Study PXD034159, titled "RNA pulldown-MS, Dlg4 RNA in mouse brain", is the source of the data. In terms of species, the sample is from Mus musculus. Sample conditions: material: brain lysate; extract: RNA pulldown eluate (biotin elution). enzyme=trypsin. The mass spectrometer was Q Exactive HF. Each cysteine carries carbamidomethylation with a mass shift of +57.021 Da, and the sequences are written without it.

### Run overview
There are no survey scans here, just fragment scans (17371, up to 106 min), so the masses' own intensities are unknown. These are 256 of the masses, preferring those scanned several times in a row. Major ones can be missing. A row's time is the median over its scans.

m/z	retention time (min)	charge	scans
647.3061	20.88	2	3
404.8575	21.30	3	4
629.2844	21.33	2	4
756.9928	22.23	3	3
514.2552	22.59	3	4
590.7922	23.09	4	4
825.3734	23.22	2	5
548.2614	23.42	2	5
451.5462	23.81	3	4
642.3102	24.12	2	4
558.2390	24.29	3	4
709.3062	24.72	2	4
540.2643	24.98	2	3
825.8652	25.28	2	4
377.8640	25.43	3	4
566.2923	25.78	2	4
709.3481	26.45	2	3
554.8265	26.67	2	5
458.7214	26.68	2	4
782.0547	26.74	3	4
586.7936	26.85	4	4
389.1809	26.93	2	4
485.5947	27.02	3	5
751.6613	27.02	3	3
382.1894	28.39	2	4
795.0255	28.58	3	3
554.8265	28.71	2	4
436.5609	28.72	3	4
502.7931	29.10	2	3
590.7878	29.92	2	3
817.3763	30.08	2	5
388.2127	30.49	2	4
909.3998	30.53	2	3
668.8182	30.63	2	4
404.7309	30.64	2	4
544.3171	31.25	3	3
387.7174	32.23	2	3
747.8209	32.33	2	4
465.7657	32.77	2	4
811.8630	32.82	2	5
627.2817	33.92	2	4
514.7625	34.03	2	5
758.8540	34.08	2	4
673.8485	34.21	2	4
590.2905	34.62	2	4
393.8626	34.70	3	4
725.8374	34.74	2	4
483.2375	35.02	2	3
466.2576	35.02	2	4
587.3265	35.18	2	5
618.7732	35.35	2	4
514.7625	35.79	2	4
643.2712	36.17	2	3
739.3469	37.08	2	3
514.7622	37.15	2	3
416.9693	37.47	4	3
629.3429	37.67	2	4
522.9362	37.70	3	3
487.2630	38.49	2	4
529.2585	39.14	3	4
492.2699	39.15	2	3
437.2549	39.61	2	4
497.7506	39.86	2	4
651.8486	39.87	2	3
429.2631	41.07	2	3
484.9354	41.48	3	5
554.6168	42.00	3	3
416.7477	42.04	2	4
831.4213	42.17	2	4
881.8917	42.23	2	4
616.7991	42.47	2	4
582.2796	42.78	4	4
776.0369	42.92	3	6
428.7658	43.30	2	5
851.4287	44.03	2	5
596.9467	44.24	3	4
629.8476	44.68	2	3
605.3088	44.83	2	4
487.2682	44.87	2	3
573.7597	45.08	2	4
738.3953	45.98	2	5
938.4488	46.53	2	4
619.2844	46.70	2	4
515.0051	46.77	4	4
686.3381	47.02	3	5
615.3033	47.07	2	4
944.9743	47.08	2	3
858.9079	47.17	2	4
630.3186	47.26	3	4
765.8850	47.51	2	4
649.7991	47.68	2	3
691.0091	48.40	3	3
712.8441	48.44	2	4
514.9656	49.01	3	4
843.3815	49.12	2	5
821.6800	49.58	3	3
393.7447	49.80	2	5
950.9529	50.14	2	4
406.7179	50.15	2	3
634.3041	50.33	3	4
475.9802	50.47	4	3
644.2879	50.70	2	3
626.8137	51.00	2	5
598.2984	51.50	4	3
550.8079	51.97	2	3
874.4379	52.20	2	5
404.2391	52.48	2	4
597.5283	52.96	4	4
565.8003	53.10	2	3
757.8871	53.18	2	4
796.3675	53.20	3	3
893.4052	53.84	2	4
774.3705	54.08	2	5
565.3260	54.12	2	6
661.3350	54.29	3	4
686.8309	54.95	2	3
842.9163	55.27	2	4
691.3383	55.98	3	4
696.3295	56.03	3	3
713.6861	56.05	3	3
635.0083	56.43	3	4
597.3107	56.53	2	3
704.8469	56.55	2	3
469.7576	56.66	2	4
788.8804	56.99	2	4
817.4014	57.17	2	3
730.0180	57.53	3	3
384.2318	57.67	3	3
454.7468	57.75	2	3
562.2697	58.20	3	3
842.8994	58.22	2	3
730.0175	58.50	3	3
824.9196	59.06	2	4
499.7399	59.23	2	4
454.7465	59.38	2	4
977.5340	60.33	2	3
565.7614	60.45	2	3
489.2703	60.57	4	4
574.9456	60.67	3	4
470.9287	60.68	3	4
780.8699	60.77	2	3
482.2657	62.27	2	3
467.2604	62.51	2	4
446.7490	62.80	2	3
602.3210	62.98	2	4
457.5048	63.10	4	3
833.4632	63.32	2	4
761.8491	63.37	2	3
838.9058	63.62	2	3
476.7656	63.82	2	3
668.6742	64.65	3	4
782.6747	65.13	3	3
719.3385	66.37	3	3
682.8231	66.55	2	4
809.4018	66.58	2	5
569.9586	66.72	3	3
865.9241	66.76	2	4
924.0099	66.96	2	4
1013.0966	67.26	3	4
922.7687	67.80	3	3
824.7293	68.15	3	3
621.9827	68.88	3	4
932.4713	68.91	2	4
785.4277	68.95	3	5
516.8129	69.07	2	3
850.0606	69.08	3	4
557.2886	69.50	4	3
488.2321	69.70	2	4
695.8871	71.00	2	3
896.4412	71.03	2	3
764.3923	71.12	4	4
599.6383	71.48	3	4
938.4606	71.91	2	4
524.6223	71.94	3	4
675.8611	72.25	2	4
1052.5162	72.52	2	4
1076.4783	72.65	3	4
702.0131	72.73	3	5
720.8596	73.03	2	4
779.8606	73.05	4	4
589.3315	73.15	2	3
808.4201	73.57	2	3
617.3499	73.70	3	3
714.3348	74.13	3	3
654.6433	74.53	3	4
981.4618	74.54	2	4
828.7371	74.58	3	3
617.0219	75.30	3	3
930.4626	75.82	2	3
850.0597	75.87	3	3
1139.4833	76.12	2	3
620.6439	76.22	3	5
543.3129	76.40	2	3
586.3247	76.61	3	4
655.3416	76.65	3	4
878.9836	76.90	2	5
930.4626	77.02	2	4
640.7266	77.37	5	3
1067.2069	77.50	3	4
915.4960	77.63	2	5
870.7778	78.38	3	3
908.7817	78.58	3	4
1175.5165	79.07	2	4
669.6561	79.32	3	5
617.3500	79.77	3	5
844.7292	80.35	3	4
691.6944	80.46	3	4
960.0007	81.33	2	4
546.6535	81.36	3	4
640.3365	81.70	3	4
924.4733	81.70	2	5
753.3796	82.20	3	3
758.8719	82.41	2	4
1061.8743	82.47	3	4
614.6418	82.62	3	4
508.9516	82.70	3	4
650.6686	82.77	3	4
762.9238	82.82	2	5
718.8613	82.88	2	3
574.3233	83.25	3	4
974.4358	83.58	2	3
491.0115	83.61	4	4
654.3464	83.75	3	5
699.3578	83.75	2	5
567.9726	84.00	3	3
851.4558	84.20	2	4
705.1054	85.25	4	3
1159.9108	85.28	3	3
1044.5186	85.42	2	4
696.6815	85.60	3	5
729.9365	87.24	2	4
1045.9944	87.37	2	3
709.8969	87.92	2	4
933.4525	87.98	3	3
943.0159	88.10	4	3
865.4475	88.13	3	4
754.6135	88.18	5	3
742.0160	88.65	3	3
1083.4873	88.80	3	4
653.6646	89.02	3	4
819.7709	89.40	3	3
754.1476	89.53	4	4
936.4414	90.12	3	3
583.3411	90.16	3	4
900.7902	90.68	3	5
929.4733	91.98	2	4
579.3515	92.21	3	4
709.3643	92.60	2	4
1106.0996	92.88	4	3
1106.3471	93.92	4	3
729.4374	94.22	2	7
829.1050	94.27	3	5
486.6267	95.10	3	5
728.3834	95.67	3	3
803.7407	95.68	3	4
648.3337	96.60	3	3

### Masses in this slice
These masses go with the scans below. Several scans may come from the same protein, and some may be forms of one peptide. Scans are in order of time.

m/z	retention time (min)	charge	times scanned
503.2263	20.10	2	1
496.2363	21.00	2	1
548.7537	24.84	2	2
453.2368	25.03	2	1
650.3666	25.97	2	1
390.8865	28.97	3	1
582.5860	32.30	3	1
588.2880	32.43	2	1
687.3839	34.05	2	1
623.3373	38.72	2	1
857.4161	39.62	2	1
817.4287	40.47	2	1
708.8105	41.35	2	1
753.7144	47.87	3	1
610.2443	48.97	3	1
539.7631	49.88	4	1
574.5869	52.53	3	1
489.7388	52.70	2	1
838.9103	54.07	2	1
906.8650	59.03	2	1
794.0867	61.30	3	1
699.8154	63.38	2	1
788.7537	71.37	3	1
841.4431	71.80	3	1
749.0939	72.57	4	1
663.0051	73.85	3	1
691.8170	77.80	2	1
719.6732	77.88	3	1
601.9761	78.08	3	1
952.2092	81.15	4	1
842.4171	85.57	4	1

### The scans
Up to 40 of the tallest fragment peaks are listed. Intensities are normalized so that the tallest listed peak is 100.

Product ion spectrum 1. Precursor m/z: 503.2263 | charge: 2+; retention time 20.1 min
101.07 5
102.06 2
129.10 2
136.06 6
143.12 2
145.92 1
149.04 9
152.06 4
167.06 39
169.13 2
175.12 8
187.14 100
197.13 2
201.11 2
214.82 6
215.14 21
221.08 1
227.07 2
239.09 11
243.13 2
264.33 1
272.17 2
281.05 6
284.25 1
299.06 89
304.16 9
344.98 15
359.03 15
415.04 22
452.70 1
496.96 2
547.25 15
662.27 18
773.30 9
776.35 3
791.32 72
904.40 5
Ranking:
1. TLEDNEER [very strong, 99%]
Protein: Glutamate decarboxylase 2 (Gad2, P48320)
Fragment matches: [(187.14, "a2"), (791.32, "y6"), (215.14, "b2"), (662.27, "y5"), (547.25, "y4"), (773.30, "y6-H2O"), (304.16, "y2"), (175.12, "y1"), (904.40, "y7"), (243.13, "internal-LE"), (197.13, "b2-H2O"), (102.06, "Imm-E"), (452.70, "y7²⁺")]

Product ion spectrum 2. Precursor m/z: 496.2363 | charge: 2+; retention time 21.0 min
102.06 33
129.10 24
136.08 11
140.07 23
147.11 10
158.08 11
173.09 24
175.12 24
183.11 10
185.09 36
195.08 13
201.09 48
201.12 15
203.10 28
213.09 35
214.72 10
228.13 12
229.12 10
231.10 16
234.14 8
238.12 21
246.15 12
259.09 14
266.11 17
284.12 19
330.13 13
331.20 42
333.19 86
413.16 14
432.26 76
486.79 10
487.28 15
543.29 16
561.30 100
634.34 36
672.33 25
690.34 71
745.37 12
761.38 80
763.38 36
Ranking:
1. ETAEEVSAR [very strong, 99%]
Protein: Microtubule-associated protein 2 (Map2, P20357)
Fragment matches: [(561.30, "y5"), (333.19, "y3"), (761.38, "y7"), (432.26, "y4"), (690.34, "y6"), (201.09, "internal-AE"), (213.09, "b2-H2O"), (102.06, "a1"), (203.10, "a2"), (672.33, "y6-H2O"), (175.12, "y1"), (173.09, "internal-TA"), (284.12, "b3-H2O"), (231.10, "b2"), (543.29, "y5-H2O"), (201.12, "internal-EV-CO"), (259.09, "internal-EE"), (413.16, "b4-H2O"), (330.13, "internal-AEE"), (246.15, "y2"), (229.12, "internal-EV")]

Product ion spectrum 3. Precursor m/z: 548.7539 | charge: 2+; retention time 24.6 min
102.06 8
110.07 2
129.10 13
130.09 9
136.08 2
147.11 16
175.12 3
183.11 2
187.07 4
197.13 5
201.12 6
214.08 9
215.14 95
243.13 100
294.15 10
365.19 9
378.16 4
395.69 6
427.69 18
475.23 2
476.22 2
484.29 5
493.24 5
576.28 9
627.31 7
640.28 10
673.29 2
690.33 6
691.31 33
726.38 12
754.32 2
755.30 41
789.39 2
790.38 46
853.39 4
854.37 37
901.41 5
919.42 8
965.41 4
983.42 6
Ranking:
1. IELCAM(ox)SEK [strong, 90%]
Protein: SWI/SNF-related matrix-associated actin-dependent regulator of chromatin subfamily A containing DEAD/H box 1 (Smarcad1, Q04692)
Fragment matches: [(243.13, "b2"), (215.14, "a2"), (790.38, "y7-CH4SO"), (854.37, "y7"), (427.69, "y7²⁺"), (147.11, "y1"), (129.10, "y1-H2O"), (130.09, "y1-NH3"), (102.06, "Imm-E"), (983.42, "y8"), (395.69, "y7-CH4SO²⁺"), (965.41, "y8-H2O")]
Apparently also in the isolation window: LEVNM(ox)QAM(ox)K (2+), giving y2 294.15, y3 365.19, y4 493.24, y5 640.28, y6 754.32, y7 853.39

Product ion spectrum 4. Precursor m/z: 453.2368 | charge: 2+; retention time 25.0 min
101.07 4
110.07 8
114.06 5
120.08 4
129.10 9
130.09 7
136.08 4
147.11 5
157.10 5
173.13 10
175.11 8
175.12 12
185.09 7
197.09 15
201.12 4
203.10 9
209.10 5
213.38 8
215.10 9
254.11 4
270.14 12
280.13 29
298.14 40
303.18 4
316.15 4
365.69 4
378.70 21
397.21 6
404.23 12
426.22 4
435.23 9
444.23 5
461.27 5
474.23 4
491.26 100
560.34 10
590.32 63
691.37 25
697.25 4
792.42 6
Ranking:
1. (ac)-ATTVSTQR [very strong, 99%]
Protein: Toll-interacting protein (Tollip, Q9QZ06)
Fragment matches: [(491.26, "y4"), (590.32, "y5"), (298.14, "b3-H2O"), (691.37, "y6"), (197.09, "b2-H2O"), (175.12, "y1"), (404.23, "y3"), (173.13, "internal-TV-CO"), (203.10, "internal-TT"), (215.10, "b2"), (175.11, "internal-TT-CO"), (185.09, "internal-TT-H2O"), (792.42, "y7"), (397.21, "b4-H2O"), (444.23, "precursor-H2O²⁺"), (114.06, "b1"), (101.07, "Imm-Q"), (474.23, "y4-NH3"), (201.12, "internal-TV"), (303.18, "y2"), (316.15, "b3")]

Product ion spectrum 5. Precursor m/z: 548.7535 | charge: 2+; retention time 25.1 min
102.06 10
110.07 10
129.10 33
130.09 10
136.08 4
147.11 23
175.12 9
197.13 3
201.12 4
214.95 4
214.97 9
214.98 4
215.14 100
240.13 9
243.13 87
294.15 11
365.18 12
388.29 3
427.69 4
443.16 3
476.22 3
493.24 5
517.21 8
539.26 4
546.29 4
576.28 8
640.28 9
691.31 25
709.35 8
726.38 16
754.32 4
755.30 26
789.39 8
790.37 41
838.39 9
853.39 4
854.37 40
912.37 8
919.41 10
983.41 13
The same precursor as scan 3 and at about the same time. Shared peaks include that scan's b2, y1, y7, y7²⁺ and y8.
Ranking:
1. IELCAM(ox)SEK [strong, 90%]
Protein: SWI/SNF-related matrix-associated actin-dependent regulator of chromatin subfamily A containing DEAD/H box 1 (Smarcad1, Q04692)
Fragment matches: [(215.14, "a2"), (243.13, "b2"), (790.37, "y7-CH4SO"), (854.37, "y7"), (129.10, "y1-H2O"), (147.11, "y1"), (983.41, "y8"), (919.41, "y8-CH4SO"), (130.09, "y1-NH3"), (102.06, "Imm-E"), (427.69, "y7²⁺")]

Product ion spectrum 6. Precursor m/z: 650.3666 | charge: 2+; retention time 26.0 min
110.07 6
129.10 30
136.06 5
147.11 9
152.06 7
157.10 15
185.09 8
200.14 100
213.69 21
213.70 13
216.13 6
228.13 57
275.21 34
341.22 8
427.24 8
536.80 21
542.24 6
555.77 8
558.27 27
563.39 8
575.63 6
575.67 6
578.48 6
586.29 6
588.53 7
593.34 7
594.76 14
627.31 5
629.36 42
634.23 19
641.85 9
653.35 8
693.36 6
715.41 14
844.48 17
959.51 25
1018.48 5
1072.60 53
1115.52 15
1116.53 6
Ranking:
1. NILDSKPAAN(deam)KK [strong, 90%]
Protein: Coronin-1C (Coro1c, Q9WUM4)
Fragment matches: [(200.14, "a2"), (228.13, "b2"), (1072.60, "y10"), (629.36, "y6"), (275.21, "y2"), (129.10, "y1-H2O"), (959.51, "y9"), (536.80, "y10²⁺"), (844.48, "y8"), (641.85, "precursor-NH3²⁺"), (147.11, "y1"), (341.22, "b3"), (593.34, "y11²⁺"), (216.13, "internal-SK")]

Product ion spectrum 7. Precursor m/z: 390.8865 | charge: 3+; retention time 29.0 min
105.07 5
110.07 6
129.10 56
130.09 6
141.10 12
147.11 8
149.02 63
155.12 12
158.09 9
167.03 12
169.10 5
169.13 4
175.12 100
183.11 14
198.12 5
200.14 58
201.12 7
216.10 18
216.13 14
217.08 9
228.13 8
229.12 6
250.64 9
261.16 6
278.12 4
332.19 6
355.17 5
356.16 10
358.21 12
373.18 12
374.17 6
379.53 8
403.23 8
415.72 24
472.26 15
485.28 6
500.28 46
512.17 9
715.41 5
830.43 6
Against scan 6, the neutral mass is about 129.08 Da lighter. Recurring here: that scan's b2 and y1. Moved by the same mass, divided by the ion's charge: scan 6's y6 to 500.28 (y5 here), y8 to 715.41 (y7 here), y9 to 830.43 (y8 here), y10²⁺ to 472.26 (y9²⁺ here).
Ranking:
1. NILDSKPAANK [very strong, 99%]
Protein: Coronin-1C (Coro1c, Q9WUM4)
Fragment matches: [(200.14, "a2"), (129.10, "y1-H2O"), (500.28, "y5"), (415.72, "y8²⁺"), (472.26, "y9²⁺"), (358.21, "y7²⁺"), (250.64, "y5²⁺"), (228.13, "b2"), (147.11, "y1"), (403.23, "y4"), (130.09, "y1-NH3"), (261.16, "y2"), (830.43, "y8"), (332.19, "y3"), (715.41, "y7")]

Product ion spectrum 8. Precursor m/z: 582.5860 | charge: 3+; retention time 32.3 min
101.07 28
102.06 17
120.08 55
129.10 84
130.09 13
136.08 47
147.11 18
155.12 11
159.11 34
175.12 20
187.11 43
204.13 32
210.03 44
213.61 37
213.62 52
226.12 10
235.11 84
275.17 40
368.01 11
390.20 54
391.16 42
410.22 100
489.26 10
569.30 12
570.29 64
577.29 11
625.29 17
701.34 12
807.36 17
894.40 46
Ranking:
1. VSDFGQM(ox)ASGM(ox)NVDAGK [very strong, 99%]
Protein: Microtubule-associated protein 2 (Map2, P20357)
Fragment matches: [(129.10, "y1-H2O"), (120.08, "Imm-F"), (390.20, "y4"), (894.40, "y9"), (187.11, "b2"), (275.17, "y3"), (159.11, "a2"), (204.13, "y2"), (101.07, "Imm-Q"), (147.11, "y1"), (807.36, "y8"), (130.09, "y1-NH3"), (489.26, "y5")]

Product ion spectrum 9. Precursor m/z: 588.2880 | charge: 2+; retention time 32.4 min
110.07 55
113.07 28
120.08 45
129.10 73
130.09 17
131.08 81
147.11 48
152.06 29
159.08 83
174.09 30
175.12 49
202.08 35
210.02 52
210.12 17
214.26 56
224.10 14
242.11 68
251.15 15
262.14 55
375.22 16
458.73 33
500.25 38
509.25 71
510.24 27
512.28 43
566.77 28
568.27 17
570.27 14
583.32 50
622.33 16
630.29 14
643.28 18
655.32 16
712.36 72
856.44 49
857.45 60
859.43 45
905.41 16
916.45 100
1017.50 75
Ranking:
1. GTTGFEAHIDK [very strong, 99%]
Protein: Glutamate decarboxylase 2 (Gad2, P48320)
Fragment matches: [(916.45, "y8"), (159.08, "b2"), (131.08, "a2"), (1017.50, "y9"), (129.10, "y1-H2O"), (712.36, "y6"), (509.25, "y9²⁺"), (242.11, "b3-H2O"), (262.14, "y2"), (110.07, "Imm-H"), (583.32, "y5"), (147.11, "y1"), (859.43, "y7"), (120.08, "Imm-F"), (512.28, "y4"), (500.25, "y9-H2O²⁺"), (458.73, "y8²⁺"), (130.09, "y1-NH3"), (375.22, "y3"), (251.15, "internal-HI")]

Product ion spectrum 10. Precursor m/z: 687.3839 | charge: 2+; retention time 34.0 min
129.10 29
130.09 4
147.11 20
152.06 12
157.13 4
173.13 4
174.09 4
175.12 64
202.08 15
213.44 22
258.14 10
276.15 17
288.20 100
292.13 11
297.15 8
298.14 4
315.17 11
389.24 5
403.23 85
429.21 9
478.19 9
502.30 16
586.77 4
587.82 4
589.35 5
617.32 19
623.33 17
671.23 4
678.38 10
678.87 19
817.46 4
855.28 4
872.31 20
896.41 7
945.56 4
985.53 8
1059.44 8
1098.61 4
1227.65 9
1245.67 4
Ranking:
1. KANDKLDTVLEK [very strong, 98%]
Protein: Microtubule-associated protein 2 (Map2, P20357)
Fragment matches: [(129.10, "y1-H2O"), (147.11, "y1"), (678.87, "precursor-NH3²⁺"), (623.33, "y11²⁺"), (276.15, "y2"), (678.38, "precursor-H2O²⁺"), (258.14, "y2-H2O"), (1227.65, "b11"), (429.21, "b4"), (297.15, "b3-NH3"), (985.53, "b9"), (589.35, "y5"), (389.24, "y3"), (130.09, "y1-NH3"), (817.46, "y7"), (1245.67, "y11"), (945.56, "y8"), (1098.61, "b10"), (587.82, "y10²⁺")]

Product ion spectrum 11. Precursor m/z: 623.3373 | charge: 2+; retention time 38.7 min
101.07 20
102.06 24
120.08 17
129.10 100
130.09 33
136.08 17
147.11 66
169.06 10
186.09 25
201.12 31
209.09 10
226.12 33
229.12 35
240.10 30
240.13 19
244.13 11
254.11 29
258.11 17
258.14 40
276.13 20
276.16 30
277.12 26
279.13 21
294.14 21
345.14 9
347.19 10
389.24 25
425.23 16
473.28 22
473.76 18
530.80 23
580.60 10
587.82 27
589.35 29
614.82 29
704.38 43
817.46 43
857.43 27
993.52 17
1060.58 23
Against scan 10, this peptide measures about 128.09 Da lighter. Recurring here: that scan's y1, y2, y3, y5, y7 and y10²⁺. Moved by the same mass: that scan's b9 to 857.43 (b8 here).
Ranking:
1. ANDKLDTVLEK [very strong, 99%]
Protein: Microtubule-associated protein 2 (Map2, P20357)
Fragment matches: [(129.10, "y1-H2O"), (147.11, "y1"), (704.38, "y6"), (817.46, "y7"), (258.14, "y2-H2O"), (229.12, "internal-LD"), (130.09, "y1-NH3"), (201.12, "internal-TV"), (276.16, "y2"), (614.82, "precursor-NH3²⁺"), (589.35, "y5"), (857.43, "b8"), (587.82, "y10²⁺"), (389.24, "y3"), (186.09, "b2"), (102.06, "Imm-E"), (530.80, "y9²⁺"), (1060.58, "y9"), (473.28, "y8²⁺"), (244.13, "internal-DK"), (169.06, "b2-NH3")]

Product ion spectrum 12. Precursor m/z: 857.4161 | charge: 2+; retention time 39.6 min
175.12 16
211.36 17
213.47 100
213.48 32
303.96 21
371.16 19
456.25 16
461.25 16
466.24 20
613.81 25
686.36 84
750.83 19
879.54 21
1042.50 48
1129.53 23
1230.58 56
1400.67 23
Ranking:
1. GGGAAGLTSGGGGQPQWQK [strong, 90%]
Protein: SH2B adapter protein 1 (Sh2b1, Q91ZM2)
Fragment matches: [(686.36, "y5"), (1230.58, "y12"), (1042.50, "y10"), (1400.67, "y14"), (1129.53, "y11"), (466.24, "b7-H2O"), (371.16, "b6"), (461.25, "y3")]

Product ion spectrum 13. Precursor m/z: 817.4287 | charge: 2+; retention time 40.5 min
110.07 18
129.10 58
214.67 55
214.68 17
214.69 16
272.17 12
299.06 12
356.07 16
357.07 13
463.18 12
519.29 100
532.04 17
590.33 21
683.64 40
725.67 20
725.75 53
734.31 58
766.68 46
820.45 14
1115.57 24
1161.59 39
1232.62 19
Ranking:
1. KTTAASGDLAQAPGAFK [strong, 90%]
Protein: Microtubule-associated protein 2 (Map2, P20357)
Fragment matches: [(519.29, "y5"), (129.10, "y1-H2O"), (1161.59, "y12"), (1115.57, "b12"), (590.33, "y6"), (1232.62, "y13")]

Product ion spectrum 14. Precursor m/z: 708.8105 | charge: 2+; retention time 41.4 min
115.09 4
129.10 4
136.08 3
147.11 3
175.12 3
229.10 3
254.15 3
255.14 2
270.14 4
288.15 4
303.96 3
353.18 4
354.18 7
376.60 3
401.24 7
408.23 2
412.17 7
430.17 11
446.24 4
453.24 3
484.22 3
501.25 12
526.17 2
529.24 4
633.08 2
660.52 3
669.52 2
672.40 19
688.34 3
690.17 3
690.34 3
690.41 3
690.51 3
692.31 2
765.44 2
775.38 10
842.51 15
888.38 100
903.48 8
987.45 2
Ranking:
1. SGGPMVPGCGPNMR [weak, 60%]
Protein: Decreased expression in renal and prostate cancer protein (Derpc, P0CG14), if the peptide is right
Fragment matches: [(888.38, "y8"), (501.25, "a6"), (430.17, "b5"), (412.17, "b5-H2O"), (529.24, "b6"), (175.12, "y1"), (254.15, "internal-VPG"), (229.10, "internal-PM"), (987.45, "y9")]

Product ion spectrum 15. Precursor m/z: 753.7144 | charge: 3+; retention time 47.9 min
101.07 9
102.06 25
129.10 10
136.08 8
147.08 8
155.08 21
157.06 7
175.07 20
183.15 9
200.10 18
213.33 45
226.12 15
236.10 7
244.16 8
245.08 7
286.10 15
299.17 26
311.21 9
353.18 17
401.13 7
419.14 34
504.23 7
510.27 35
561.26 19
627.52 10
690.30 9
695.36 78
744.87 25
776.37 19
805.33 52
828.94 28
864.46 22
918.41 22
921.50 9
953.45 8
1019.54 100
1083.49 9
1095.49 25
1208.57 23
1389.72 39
Ranking:
1. SSEDLAGPLPSSVPSSTTSSKPK [strong, 90%]
Protein: SH2B adapter protein 1 (Sh2b1, Q91ZM2)
Fragment matches: [(1019.54, "y10"), (695.36, "y14²⁺"), (1389.72, "y14"), (510.27, "y10²⁺"), (419.14, "b4"), (828.94, "y17²⁺"), (102.06, "Imm-E"), (864.46, "y18²⁺"), (155.08, "internal-GP"), (175.07, "b2"), (286.10, "b3-H2O"), (226.12, "internal-AGP"), (129.10, "y1-H2O"), (244.16, "y2"), (147.08, "a2"), (245.08, "internal-ED"), (401.13, "b4-H2O"), (157.06, "b2-H2O")]

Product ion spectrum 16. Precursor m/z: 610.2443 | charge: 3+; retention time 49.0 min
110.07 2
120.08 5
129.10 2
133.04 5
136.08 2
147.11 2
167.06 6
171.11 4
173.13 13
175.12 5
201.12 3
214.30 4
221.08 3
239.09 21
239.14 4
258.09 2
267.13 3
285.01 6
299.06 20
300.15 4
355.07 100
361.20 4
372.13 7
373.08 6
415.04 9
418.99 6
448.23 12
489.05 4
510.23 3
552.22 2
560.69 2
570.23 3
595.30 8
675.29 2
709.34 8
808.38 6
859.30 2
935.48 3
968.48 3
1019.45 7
Ranking:
1. CPNPTCENM(ox)NFSWR [very strong, 99%]
Protein: RNA-binding protein FUS (Fus, P56959)
Fragment matches: [(448.23, "y3"), (709.34, "y5"), (595.30, "y4"), (372.13, "b3"), (133.04, "a1"), (175.12, "y1"), (120.08, "Imm-F"), (361.20, "y2"), (570.23, "b5"), (552.22, "b5-H2O"), (258.09, "b2"), (859.30, "b7")]

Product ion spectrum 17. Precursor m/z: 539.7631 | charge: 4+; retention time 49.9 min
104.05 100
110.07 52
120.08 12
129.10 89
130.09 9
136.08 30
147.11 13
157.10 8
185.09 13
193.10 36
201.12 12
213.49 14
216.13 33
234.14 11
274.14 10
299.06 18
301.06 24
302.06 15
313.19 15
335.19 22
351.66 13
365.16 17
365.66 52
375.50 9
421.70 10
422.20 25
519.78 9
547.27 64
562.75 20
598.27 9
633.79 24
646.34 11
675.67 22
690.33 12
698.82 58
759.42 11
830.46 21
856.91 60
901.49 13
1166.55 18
Ranking:
1. MPSKPGEDFEHAALVPDTSK [very strong, 99%]
Protein: Microtubule-associated protein 2 (Map2, P20357)
Fragment matches: [(104.05, "Imm-M"), (129.10, "y1-H2O"), (547.27, "y5"), (856.91, "y16²⁺"), (110.07, "Imm-H"), (216.13, "y2-H2O"), (675.67, "y19³⁺"), (335.19, "y3"), (830.46, "y8"), (313.19, "internal-PSK"), (185.09, "internal-PS"), (901.49, "y9"), (147.11, "y1"), (120.08, "Imm-F"), (646.34, "y6"), (759.42, "y7"), (234.14, "y2"), (274.14, "y5²⁺"), (519.78, "y10²⁺"), (130.09, "y1-NH3"), (157.10, "internal-PS-CO")]

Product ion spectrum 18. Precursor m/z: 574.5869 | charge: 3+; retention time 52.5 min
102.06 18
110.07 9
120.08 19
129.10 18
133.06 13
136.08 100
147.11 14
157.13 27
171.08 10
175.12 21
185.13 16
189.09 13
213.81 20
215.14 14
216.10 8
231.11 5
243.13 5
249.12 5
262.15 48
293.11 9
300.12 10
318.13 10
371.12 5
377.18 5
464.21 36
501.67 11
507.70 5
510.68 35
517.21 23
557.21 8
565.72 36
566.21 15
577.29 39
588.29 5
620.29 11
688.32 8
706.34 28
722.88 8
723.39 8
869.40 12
Ranking:
1. STELGSDYYELSDSR [very strong, 99%]
Protein: Microtubule-associated protein 2 (Map2, P20357)
Fragment matches: [(136.08, "Imm-Y"), (262.15, "y2"), (577.29, "y5"), (464.21, "y4"), (706.34, "y6"), (175.12, "y1"), (102.06, "Imm-E"), (215.14, "internal-EL-CO"), (189.09, "b2"), (869.40, "y7"), (300.12, "b3-H2O"), (171.08, "b2-H2O"), (318.13, "b3"), (293.11, "internal-YE"), (688.32, "y6-H2O"), (243.13, "internal-EL"), (377.18, "y3")]

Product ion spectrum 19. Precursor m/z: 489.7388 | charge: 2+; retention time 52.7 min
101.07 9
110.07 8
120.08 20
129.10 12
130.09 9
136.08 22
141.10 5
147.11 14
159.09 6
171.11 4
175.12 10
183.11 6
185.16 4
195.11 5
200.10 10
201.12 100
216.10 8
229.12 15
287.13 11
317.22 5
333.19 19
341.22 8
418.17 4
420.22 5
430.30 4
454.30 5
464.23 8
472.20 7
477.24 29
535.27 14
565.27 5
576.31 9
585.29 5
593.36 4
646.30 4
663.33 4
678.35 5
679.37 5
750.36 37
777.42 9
Ranking:
1. DLSQAMWK [very strong, 99%]
Protein: Unconventional myosin-Ib (Myo1b, P46735)
Fragment matches: [(201.12, "a2"), (750.36, "y6"), (333.19, "y2"), (229.12, "b2"), (147.11, "y1"), (535.27, "y4"), (129.10, "y1-H2O"), (287.13, "internal-SQA"), (200.10, "internal-QA"), (101.07, "Imm-Q"), (130.09, "y1-NH3"), (216.10, "internal-SQ"), (464.23, "y3"), (159.09, "Imm-W"), (418.17, "internal-SQAM"), (663.33, "y5")]

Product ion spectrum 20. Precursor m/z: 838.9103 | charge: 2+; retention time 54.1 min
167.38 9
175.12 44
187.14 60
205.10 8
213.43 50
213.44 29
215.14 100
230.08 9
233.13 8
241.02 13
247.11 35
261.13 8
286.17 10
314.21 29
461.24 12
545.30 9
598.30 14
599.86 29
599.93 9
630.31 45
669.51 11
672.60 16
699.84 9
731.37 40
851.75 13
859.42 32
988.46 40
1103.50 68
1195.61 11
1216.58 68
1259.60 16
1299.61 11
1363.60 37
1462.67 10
Ranking:
1. TLVM(ox)LDEQGEQLER [very strong, 99%]
Protein: Synaptosomal-associated protein 25 (Snap25, P60879)
Fragment matches: [(215.14, "b2"), (1103.50, "y9"), (1216.58, "y10"), (187.14, "a2"), (175.12, "y1"), (731.37, "y6"), (988.46, "y8"), (1363.60, "y11"), (247.11, "internal-VM(ox)"), (859.42, "y7"), (314.21, "b3"), (461.24, "b4"), (1299.61, "y11-CH4SO"), (1462.67, "y12"), (545.30, "y4"), (261.13, "internal-M(ox)L"), (233.13, "internal-M(ox)L-CO")]

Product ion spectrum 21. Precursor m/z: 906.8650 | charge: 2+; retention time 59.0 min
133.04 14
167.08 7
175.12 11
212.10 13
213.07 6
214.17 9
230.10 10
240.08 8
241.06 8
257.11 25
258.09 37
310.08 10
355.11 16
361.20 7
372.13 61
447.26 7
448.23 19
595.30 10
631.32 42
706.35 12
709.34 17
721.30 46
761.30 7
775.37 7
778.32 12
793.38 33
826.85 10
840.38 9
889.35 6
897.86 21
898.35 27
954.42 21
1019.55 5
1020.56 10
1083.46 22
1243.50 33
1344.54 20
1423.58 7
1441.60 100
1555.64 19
Against scan 16, the neutral mass is about 16.00 Da lighter. Recurring here: scan 16's b2, b3, y1, y2, y3, y4 and y5.
Ranking:
1. CPNPTCENMNFSWR [very strong, 99%]
Protein: RNA-binding protein FUS (Fus, P56959)
Fragment matches: [(1441.60, "y11"), (372.13, "b3"), (721.30, "y11²⁺"), (258.09, "b2"), (1243.50, "y9"), (898.35, "precursor-NH3²⁺"), (1083.46, "y8"), (954.42, "y7"), (897.86, "precursor-H2O²⁺"), (1344.54, "y10"), (1555.64, "y12"), (448.23, "y3"), (709.34, "y5"), (355.11, "b3-NH3"), (133.04, "a1"), (212.10, "internal-PN"), (778.32, "y12²⁺"), (175.12, "y1"), (826.85, "y13²⁺"), (230.10, "a2"), (595.30, "y4"), (840.38, "y6"), (240.08, "b2-H2O"), (1423.58, "y11-H2O"), (361.20, "y2")]

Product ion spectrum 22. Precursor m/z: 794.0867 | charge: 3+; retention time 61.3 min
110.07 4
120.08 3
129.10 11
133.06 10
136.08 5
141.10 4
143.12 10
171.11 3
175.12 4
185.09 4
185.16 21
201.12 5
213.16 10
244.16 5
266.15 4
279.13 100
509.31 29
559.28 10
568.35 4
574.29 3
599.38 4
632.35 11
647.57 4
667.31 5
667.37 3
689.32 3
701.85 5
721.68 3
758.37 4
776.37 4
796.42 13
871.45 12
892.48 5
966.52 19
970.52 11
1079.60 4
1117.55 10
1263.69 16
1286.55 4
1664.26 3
Ranking:
1. KQSTEPSIVM(ox)PSIGLSAEPPAPK [strong, 90%]
Protein: Microtubule-associated protein 2 (Map2, P20357)
Fragment matches: [(279.13, "b5-NH3²⁺"), (509.31, "y5"), (185.16, "internal-IV-CO"), (966.52, "y10"), (1263.69, "y13"), (796.42, "y8"), (871.45, "b8"), (970.52, "b9"), (129.10, "y1-H2O"), (632.35, "y13²⁺"), (1117.55, "b10"), (213.16, "internal-IV"), (559.28, "b10²⁺"), (143.12, "internal-IG-CO"), (244.16, "y2"), (201.12, "internal-SI"), (892.48, "y9-NH3"), (1079.60, "y11"), (185.09, "internal-PS"), (758.37, "b7"), (266.15, "internal-PPA"), (171.11, "internal-IG"), (120.08, "b2-H2O²⁺"), (574.29, "b5")]

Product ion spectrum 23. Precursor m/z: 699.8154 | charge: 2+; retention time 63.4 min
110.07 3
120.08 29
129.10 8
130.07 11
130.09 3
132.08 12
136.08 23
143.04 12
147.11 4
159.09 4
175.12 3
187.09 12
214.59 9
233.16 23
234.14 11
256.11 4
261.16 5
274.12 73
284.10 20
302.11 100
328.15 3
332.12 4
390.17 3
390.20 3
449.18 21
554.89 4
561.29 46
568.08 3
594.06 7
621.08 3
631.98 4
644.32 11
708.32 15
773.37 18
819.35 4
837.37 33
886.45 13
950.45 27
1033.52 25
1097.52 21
Ranking:
1. DWFIEM(ox)PTESK [very strong, 99%]
Protein: Microtubule-associated protein 2 (Map2, P20357)
Fragment matches: [(302.11, "b2"), (274.12, "a2"), (561.29, "y5"), (837.37, "y7"), (120.08, "Imm-F"), (950.45, "y8"), (1033.52, "y9-CH4SO"), (233.16, "internal-FI-CO"), (1097.52, "y9"), (449.18, "b3"), (284.10, "b2-H2O"), (773.37, "y7-CH4SO"), (708.32, "y6"), (886.45, "y8-CH4SO"), (234.14, "y2"), (644.32, "y6-CH4SO"), (129.10, "y1-H2O"), (261.16, "internal-FI"), (147.11, "y1"), (159.09, "Imm-W"), (819.35, "y7-H2O"), (328.15, "internal-PTE"), (390.17, "internal-IEM(ox)"), (130.09, "y1-NH3"), (390.20, "internal-FIE")]

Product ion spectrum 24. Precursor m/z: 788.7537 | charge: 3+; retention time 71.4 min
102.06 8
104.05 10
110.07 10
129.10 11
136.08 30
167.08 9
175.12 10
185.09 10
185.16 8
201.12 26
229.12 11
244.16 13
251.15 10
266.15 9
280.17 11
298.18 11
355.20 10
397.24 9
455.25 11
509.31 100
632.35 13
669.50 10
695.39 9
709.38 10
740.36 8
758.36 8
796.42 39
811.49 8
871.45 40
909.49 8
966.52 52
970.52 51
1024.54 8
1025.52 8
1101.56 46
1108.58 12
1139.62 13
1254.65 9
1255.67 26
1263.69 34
Against scan 22, this peptide measures about 16.00 Da lighter. The peaks in common include scan 22's b8, b9, y2, y5, y8, y10, y13 and y13²⁺. Shifted by that mass: scan 22's b10 to 1101.56.
Ranking:
1. KQSTEPSIVMPSIGLSAEPPAPK [very strong, 99%]
Protein: Microtubule-associated protein 2 (Map2, P20357)
Fragment matches: [(509.31, "y5"), (966.52, "y10"), (970.52, "b9"), (1101.56, "b10"), (871.45, "b8"), (796.42, "y8"), (1263.69, "y13"), (201.12, "internal-SI"), (244.16, "y2"), (632.35, "y13²⁺"), (455.25, "y9²⁺"), (129.10, "y1-H2O"), (298.18, "y3-NH3"), (709.38, "y7"), (185.09, "internal-PS"), (104.05, "Imm-M"), (355.20, "y7²⁺"), (266.15, "internal-PPA"), (167.08, "internal-PS-H2O"), (397.24, "internal-PSIV"), (758.36, "b7"), (102.06, "Imm-E"), (1025.52, "b20²⁺"), (909.49, "y9"), (740.36, "b7-H2O")]

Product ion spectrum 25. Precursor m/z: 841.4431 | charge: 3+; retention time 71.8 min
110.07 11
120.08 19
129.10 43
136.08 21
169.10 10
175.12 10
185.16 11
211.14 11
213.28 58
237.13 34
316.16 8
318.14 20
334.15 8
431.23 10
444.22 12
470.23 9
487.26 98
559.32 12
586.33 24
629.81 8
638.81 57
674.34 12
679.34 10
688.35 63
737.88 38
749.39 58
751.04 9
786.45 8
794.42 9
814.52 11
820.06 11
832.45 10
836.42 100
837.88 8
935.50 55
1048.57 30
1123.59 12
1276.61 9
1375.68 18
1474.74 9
Ranking:
1. VHPIPLESGGSSDVVLVSYVPSQR [strong, 90%]
Protein: SH2B adapter protein 1 (Sh2b1, Q91ZM2)
Fragment matches: [(836.42, "y7"), (487.26, "y4"), (688.35, "b14²⁺"), (749.39, "y6"), (638.81, "b13²⁺"), (935.50, "y8"), (737.88, "b15²⁺"), (237.13, "b2"), (1048.57, "y9"), (586.33, "y5"), (136.08, "Imm-Y"), (1375.68, "b14"), (110.07, "Imm-H"), (211.14, "internal-PI"), (679.34, "b14-H2O²⁺"), (175.12, "y1"), (1276.61, "b13"), (794.42, "b16²⁺"), (1474.74, "b15"), (470.23, "y4-NH3"), (629.81, "b13-H2O²⁺"), (786.45, "b7")]

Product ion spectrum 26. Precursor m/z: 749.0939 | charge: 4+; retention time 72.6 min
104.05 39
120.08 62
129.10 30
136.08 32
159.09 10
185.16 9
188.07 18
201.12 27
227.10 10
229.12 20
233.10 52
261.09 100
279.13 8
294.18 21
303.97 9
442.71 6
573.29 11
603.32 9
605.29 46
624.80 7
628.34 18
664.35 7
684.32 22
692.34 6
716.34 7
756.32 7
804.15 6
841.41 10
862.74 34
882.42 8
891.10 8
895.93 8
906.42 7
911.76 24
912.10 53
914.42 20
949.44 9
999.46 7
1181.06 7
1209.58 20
Ranking:
1. MEFPEQEKFPSSFAEPLDKGEM(ox)EFK [strong, 90%]
Protein: Microtubule-associated protein 2 (Map2, P20357)
Fragment matches: [(261.09, "b2"), (120.08, "Imm-F"), (912.10, "y23³⁺ isotope"), (233.10, "a2"), (605.29, "y10²⁺"), (104.05, "Imm-M"), (862.74, "y22³⁺"), (129.10, "y1-H2O"), (201.12, "internal-LD-CO"), (911.76, "y23³⁺"), (294.18, "y2"), (229.12, "internal-LD"), (1209.58, "y10"), (914.42, "y16²⁺"), (573.29, "y10-CH4SO²⁺"), (227.10, "internal-PE"), (882.42, "y16-CH4SO²⁺"), (756.32, "y6"), (999.46, "y8"), (442.71, "y7²⁺")]

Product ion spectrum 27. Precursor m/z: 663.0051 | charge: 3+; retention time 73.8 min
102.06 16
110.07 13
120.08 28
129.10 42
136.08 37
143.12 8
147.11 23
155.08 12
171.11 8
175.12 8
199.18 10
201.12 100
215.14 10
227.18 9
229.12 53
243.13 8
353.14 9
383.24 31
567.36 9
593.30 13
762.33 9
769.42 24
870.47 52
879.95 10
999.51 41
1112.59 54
Ranking:
1. VEGPSEYILETSDALHVK [very strong, 99%]
Protein: SH2B adapter protein 1 (Sh2b1, Q91ZM2)
Fragment matches: [(201.12, "a2"), (1112.59, "y10"), (229.12, "b2"), (870.47, "y8"), (129.10, "y1-H2O"), (999.51, "y9"), (136.08, "Imm-Y"), (383.24, "y3"), (769.42, "y7"), (147.11, "y1"), (102.06, "Imm-E"), (110.07, "Imm-H"), (155.08, "internal-GP"), (215.14, "internal-LE-CO"), (199.18, "internal-IL-CO"), (879.95, "y16²⁺"), (227.18, "internal-IL"), (762.33, "b7"), (567.36, "y5"), (243.13, "internal-LE")]

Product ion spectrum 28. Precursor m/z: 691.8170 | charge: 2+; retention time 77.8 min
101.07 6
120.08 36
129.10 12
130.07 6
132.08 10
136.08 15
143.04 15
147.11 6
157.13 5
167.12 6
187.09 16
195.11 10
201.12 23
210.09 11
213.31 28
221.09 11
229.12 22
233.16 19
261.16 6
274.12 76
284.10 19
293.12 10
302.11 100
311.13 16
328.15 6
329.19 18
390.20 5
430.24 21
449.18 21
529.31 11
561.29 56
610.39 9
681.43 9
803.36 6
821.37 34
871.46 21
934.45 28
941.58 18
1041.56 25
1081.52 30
Against scan 23, this peptide measures about 16.00 Da lighter. Recurring here: scan 23's b2, b3, y1 and y5. Shifted by that mass: that scan's y7 to 821.37, y8 to 934.45, y9 to 1081.52.
Ranking:
1. DWFIEMPTESK [very strong, 99%]
Protein: Microtubule-associated protein 2 (Map2, P20357)
Fragment matches: [(302.11, "b2"), (274.12, "a2"), (561.29, "y5"), (120.08, "Imm-F"), (821.37, "y7"), (1081.52, "y9"), (934.45, "y8"), (449.18, "b3"), (233.16, "internal-FI-CO"), (284.10, "b2-H2O"), (129.10, "y1-H2O"), (147.11, "y1"), (803.36, "y7-H2O"), (328.15, "internal-PTE"), (261.16, "internal-FI"), (390.20, "internal-FIE")]

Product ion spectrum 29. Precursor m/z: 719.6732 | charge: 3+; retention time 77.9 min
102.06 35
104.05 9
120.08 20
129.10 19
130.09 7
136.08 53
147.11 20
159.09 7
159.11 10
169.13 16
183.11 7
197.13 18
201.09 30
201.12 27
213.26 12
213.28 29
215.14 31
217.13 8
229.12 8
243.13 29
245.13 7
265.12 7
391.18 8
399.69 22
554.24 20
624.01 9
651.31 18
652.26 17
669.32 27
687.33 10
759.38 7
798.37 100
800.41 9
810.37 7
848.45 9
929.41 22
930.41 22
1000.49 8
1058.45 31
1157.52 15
Ranking:
1. LEGAGSATIAEVEMPFYEDK [very strong, 99%]
Protein: Microtubule-associated protein 2 (Map2, P20357)
Fragment matches: [(798.37, "y6"), (136.08, "Imm-Y"), (102.06, "Imm-E"), (215.14, "a2"), (1058.45, "y8"), (201.09, "internal-AE"), (243.13, "b2"), (669.32, "b8-H2O"), (201.12, "internal-EV-CO"), (929.41, "y7"), (930.41, "y7 isotope"), (399.69, "y6²⁺"), (554.24, "y4"), (147.11, "y1"), (120.08, "Imm-F"), (129.10, "y1-H2O"), (652.26, "internal-PFYED"), (1157.52, "y9"), (687.33, "b8"), (800.41, "b9"), (104.05, "Imm-M"), (1000.49, "b11"), (229.12, "internal-EV"), (217.13, "internal-PF-CO"), (391.18, "y3"), (130.09, "y1-NH3"), (245.13, "internal-PF")]

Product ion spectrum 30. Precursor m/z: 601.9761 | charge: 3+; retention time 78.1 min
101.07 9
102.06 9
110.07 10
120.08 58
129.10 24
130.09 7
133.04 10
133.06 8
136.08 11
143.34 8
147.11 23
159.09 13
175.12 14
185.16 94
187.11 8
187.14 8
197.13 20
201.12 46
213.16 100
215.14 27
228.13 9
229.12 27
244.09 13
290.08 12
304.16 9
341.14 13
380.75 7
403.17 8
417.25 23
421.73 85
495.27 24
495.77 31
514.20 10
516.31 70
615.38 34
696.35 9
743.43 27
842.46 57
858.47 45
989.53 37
Ranking:
1. EICELTSIDQVVLER [very strong, 99%]
Protein: Unconventional myosin-Ib (Myo1b, P46735)
Fragment matches: [(516.31, "y4"), (858.47, "y7"), (615.38, "y5"), (743.43, "y6"), (215.14, "a2"), (417.25, "y3"), (175.12, "y1"), (133.04, "Imm-C(cam)"), (514.20, "b4-H2O"), (304.16, "y2"), (101.07, "Imm-Q"), (102.06, "a1"), (403.17, "b3")]

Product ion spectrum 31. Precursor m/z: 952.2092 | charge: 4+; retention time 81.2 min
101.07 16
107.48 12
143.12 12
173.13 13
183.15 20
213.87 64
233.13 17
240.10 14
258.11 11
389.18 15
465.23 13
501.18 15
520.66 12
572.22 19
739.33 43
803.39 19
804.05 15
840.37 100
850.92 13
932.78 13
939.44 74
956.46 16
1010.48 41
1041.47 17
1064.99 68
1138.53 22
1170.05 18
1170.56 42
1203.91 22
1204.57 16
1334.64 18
Ranking:
1. EDQKGQEHTIDELKQDSFPISLEQAVTDAAM(ox)TSK [weak, 60%]
Protein: Microtubule-associated protein 2 (Map2, P20357), if the peptide is right
Fragment matches: [(840.37, "y8"), (939.44, "y9"), (1064.99, "b18²⁺"), (739.33, "y7"), (1170.56, "b20²⁺ isotope"), (1010.48, "y10"), (1138.53, "y11"), (1334.64, "b23²⁺"), (1170.05, "b20²⁺"), (101.07, "Imm-Q"), (956.46, "y18²⁺"), (1204.57, "b21-H2O²⁺"), (240.10, "internal-QE-H2O"), (932.78, "b24³⁺"), (258.11, "internal-QE")]

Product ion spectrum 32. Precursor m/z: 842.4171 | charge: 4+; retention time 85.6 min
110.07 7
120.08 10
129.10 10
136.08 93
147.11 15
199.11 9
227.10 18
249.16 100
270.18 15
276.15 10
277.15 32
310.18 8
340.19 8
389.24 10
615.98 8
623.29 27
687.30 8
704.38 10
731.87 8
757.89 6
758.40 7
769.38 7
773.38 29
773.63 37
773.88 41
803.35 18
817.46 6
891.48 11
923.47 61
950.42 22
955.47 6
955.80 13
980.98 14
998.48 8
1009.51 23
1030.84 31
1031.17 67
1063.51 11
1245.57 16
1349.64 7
Ranking:
1. YLPELM(ox)AEKDSLDPSFTHAM(ox)QLLSVEIEK [strong, 90%]
Protein: KH domain-containing, RNA-binding, signal transduction-associated protein 1 (Khdrbs1, Q60749)
Fragment matches: [(249.16, "a2"), (136.08, "Imm-Y"), (1031.17, "b27³⁺"), (923.47, "y16²⁺"), (773.88, "y27⁴⁺ 2nd isotope"), (773.63, "y27⁴⁺ isotope"), (277.15, "b2"), (1030.84, "y27³⁺"), (773.38, "y27⁴⁺"), (227.10, "internal-PE"), (147.11, "y1"), (980.98, "y17²⁺"), (955.80, "y25³⁺ isotope"), (891.48, "y16-CH4SO²⁺"), (120.08, "Imm-F"), (389.24, "y3"), (704.38, "y6"), (129.10, "y1-H2O"), (276.15, "y2"), (199.11, "internal-PE-CO"), (687.30, "internal-PELM(ox)AE"), (340.19, "internal-LPE"), (998.48, "y26³⁺"), (615.98, "y16³⁺"), (110.07, "Imm-H"), (817.46, "y7"), (955.47, "y25³⁺")]

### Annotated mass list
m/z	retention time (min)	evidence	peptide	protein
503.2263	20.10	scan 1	TLEDNEER	Gad2
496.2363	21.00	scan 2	ETAEEVSAR	Map2
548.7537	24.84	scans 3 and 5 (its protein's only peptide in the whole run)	IELCAM(ox)SEK	Smarcad1 (rests on one peptide)
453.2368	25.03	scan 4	(ac)-ATTVSTQR	Tollip
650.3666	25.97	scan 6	NILDSKPAAN(deam)KK	Coro1c
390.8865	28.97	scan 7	NILDSKPAANK	Coro1c
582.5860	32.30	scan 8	VSDFGQM(ox)ASGM(ox)NVDAGK	Map2
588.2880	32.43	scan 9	GTTGFEAHIDK	Gad2
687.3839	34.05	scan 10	KANDKLDTVLEK	Map2
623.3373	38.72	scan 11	ANDKLDTVLEK	Map2
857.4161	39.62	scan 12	GGGAAGLTSGGGGQPQWQK	Sh2b1
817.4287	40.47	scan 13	KTTAASGDLAQAPGAFK	Map2
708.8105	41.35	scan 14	SGGPMVPGCGPNMR (uncertain)	Derpc, if the peptide is right
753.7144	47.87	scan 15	SSEDLAGPLPSSVPSSTTSSKPK	Sh2b1
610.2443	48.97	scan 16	CPNPTCENM(ox)NFSWR	Fus
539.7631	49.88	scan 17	MPSKPGEDFEHAALVPDTSK	Map2
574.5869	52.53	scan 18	STELGSDYYELSDSR	Map2
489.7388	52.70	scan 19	DLSQAMWK	Myo1b
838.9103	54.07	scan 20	TLVM(ox)LDEQGEQLER	Snap25
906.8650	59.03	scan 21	CPNPTCENMNFSWR	Fus
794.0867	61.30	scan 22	KQSTEPSIVM(ox)PSIGLSAEPPAPK	Map2
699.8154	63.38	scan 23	DWFIEM(ox)PTESK	Map2
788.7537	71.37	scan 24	KQSTEPSIVMPSIGLSAEPPAPK	Map2
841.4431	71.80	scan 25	VHPIPLESGGSSDVVLVSYVPSQR	Sh2b1
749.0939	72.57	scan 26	MEFPEQEKFPSSFAEPLDKGEM(ox)EFK	Map2
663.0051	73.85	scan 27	VEGPSEYILETSDALHVK	Sh2b1
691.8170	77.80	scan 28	DWFIEMPTESK	Map2
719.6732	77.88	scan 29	LEGAGSATIAEVEMPFYEDK	Map2
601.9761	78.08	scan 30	EICELTSIDQVVLER	Myo1b
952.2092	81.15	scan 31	EDQKGQEHTIDELKQDSFPISLEQAVTDAAM(ox)TSK (uncertain)	Map2, if the peptide is right
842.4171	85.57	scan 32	YLPELM(ox)AEKDSLDPSFTHAM(ox)QLLSVEIEK	Khdrbs1

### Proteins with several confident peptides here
- Scans 1 and 9: 2 peptides of Glutamate decarboxylase 2 (Gad2, P48320). These scans cover residues 463-473 and 515-522 of its 585 residues.
- Scans 2, 8, 10, 11, 13, 17, 18, 22, 23, 24, 26, 28 and 29: 11 peptides of Microtubule-associated protein 2 (Map2, P20357). These scans cover residues 85-93, 159-203, 236-258, 262-272, 545-564, 583-597, 957-968, 1056-1072 and 1510-1526 of its 1828 residues. Scan 31 may belong here too.
- Scans 6 and 7: 2 peptides of Coronin-1C (Coro1c, Q9WUM4). These scans cover residues 408-419 of its 474 residues.
- Scans 12, 15, 25 and 27: 4 peptides of SH2B adapter protein 1 (Sh2b1, Q91ZM2). These scans cover residues 126-148, 271-289, 348-365 and 606-629 of its 756 residues.
- Scans 19 and 30: 2 peptides of Unconventional myosin-Ib (Myo1b, P46735). These scans cover residues 308-322 and 537-544 of its 1107 residues.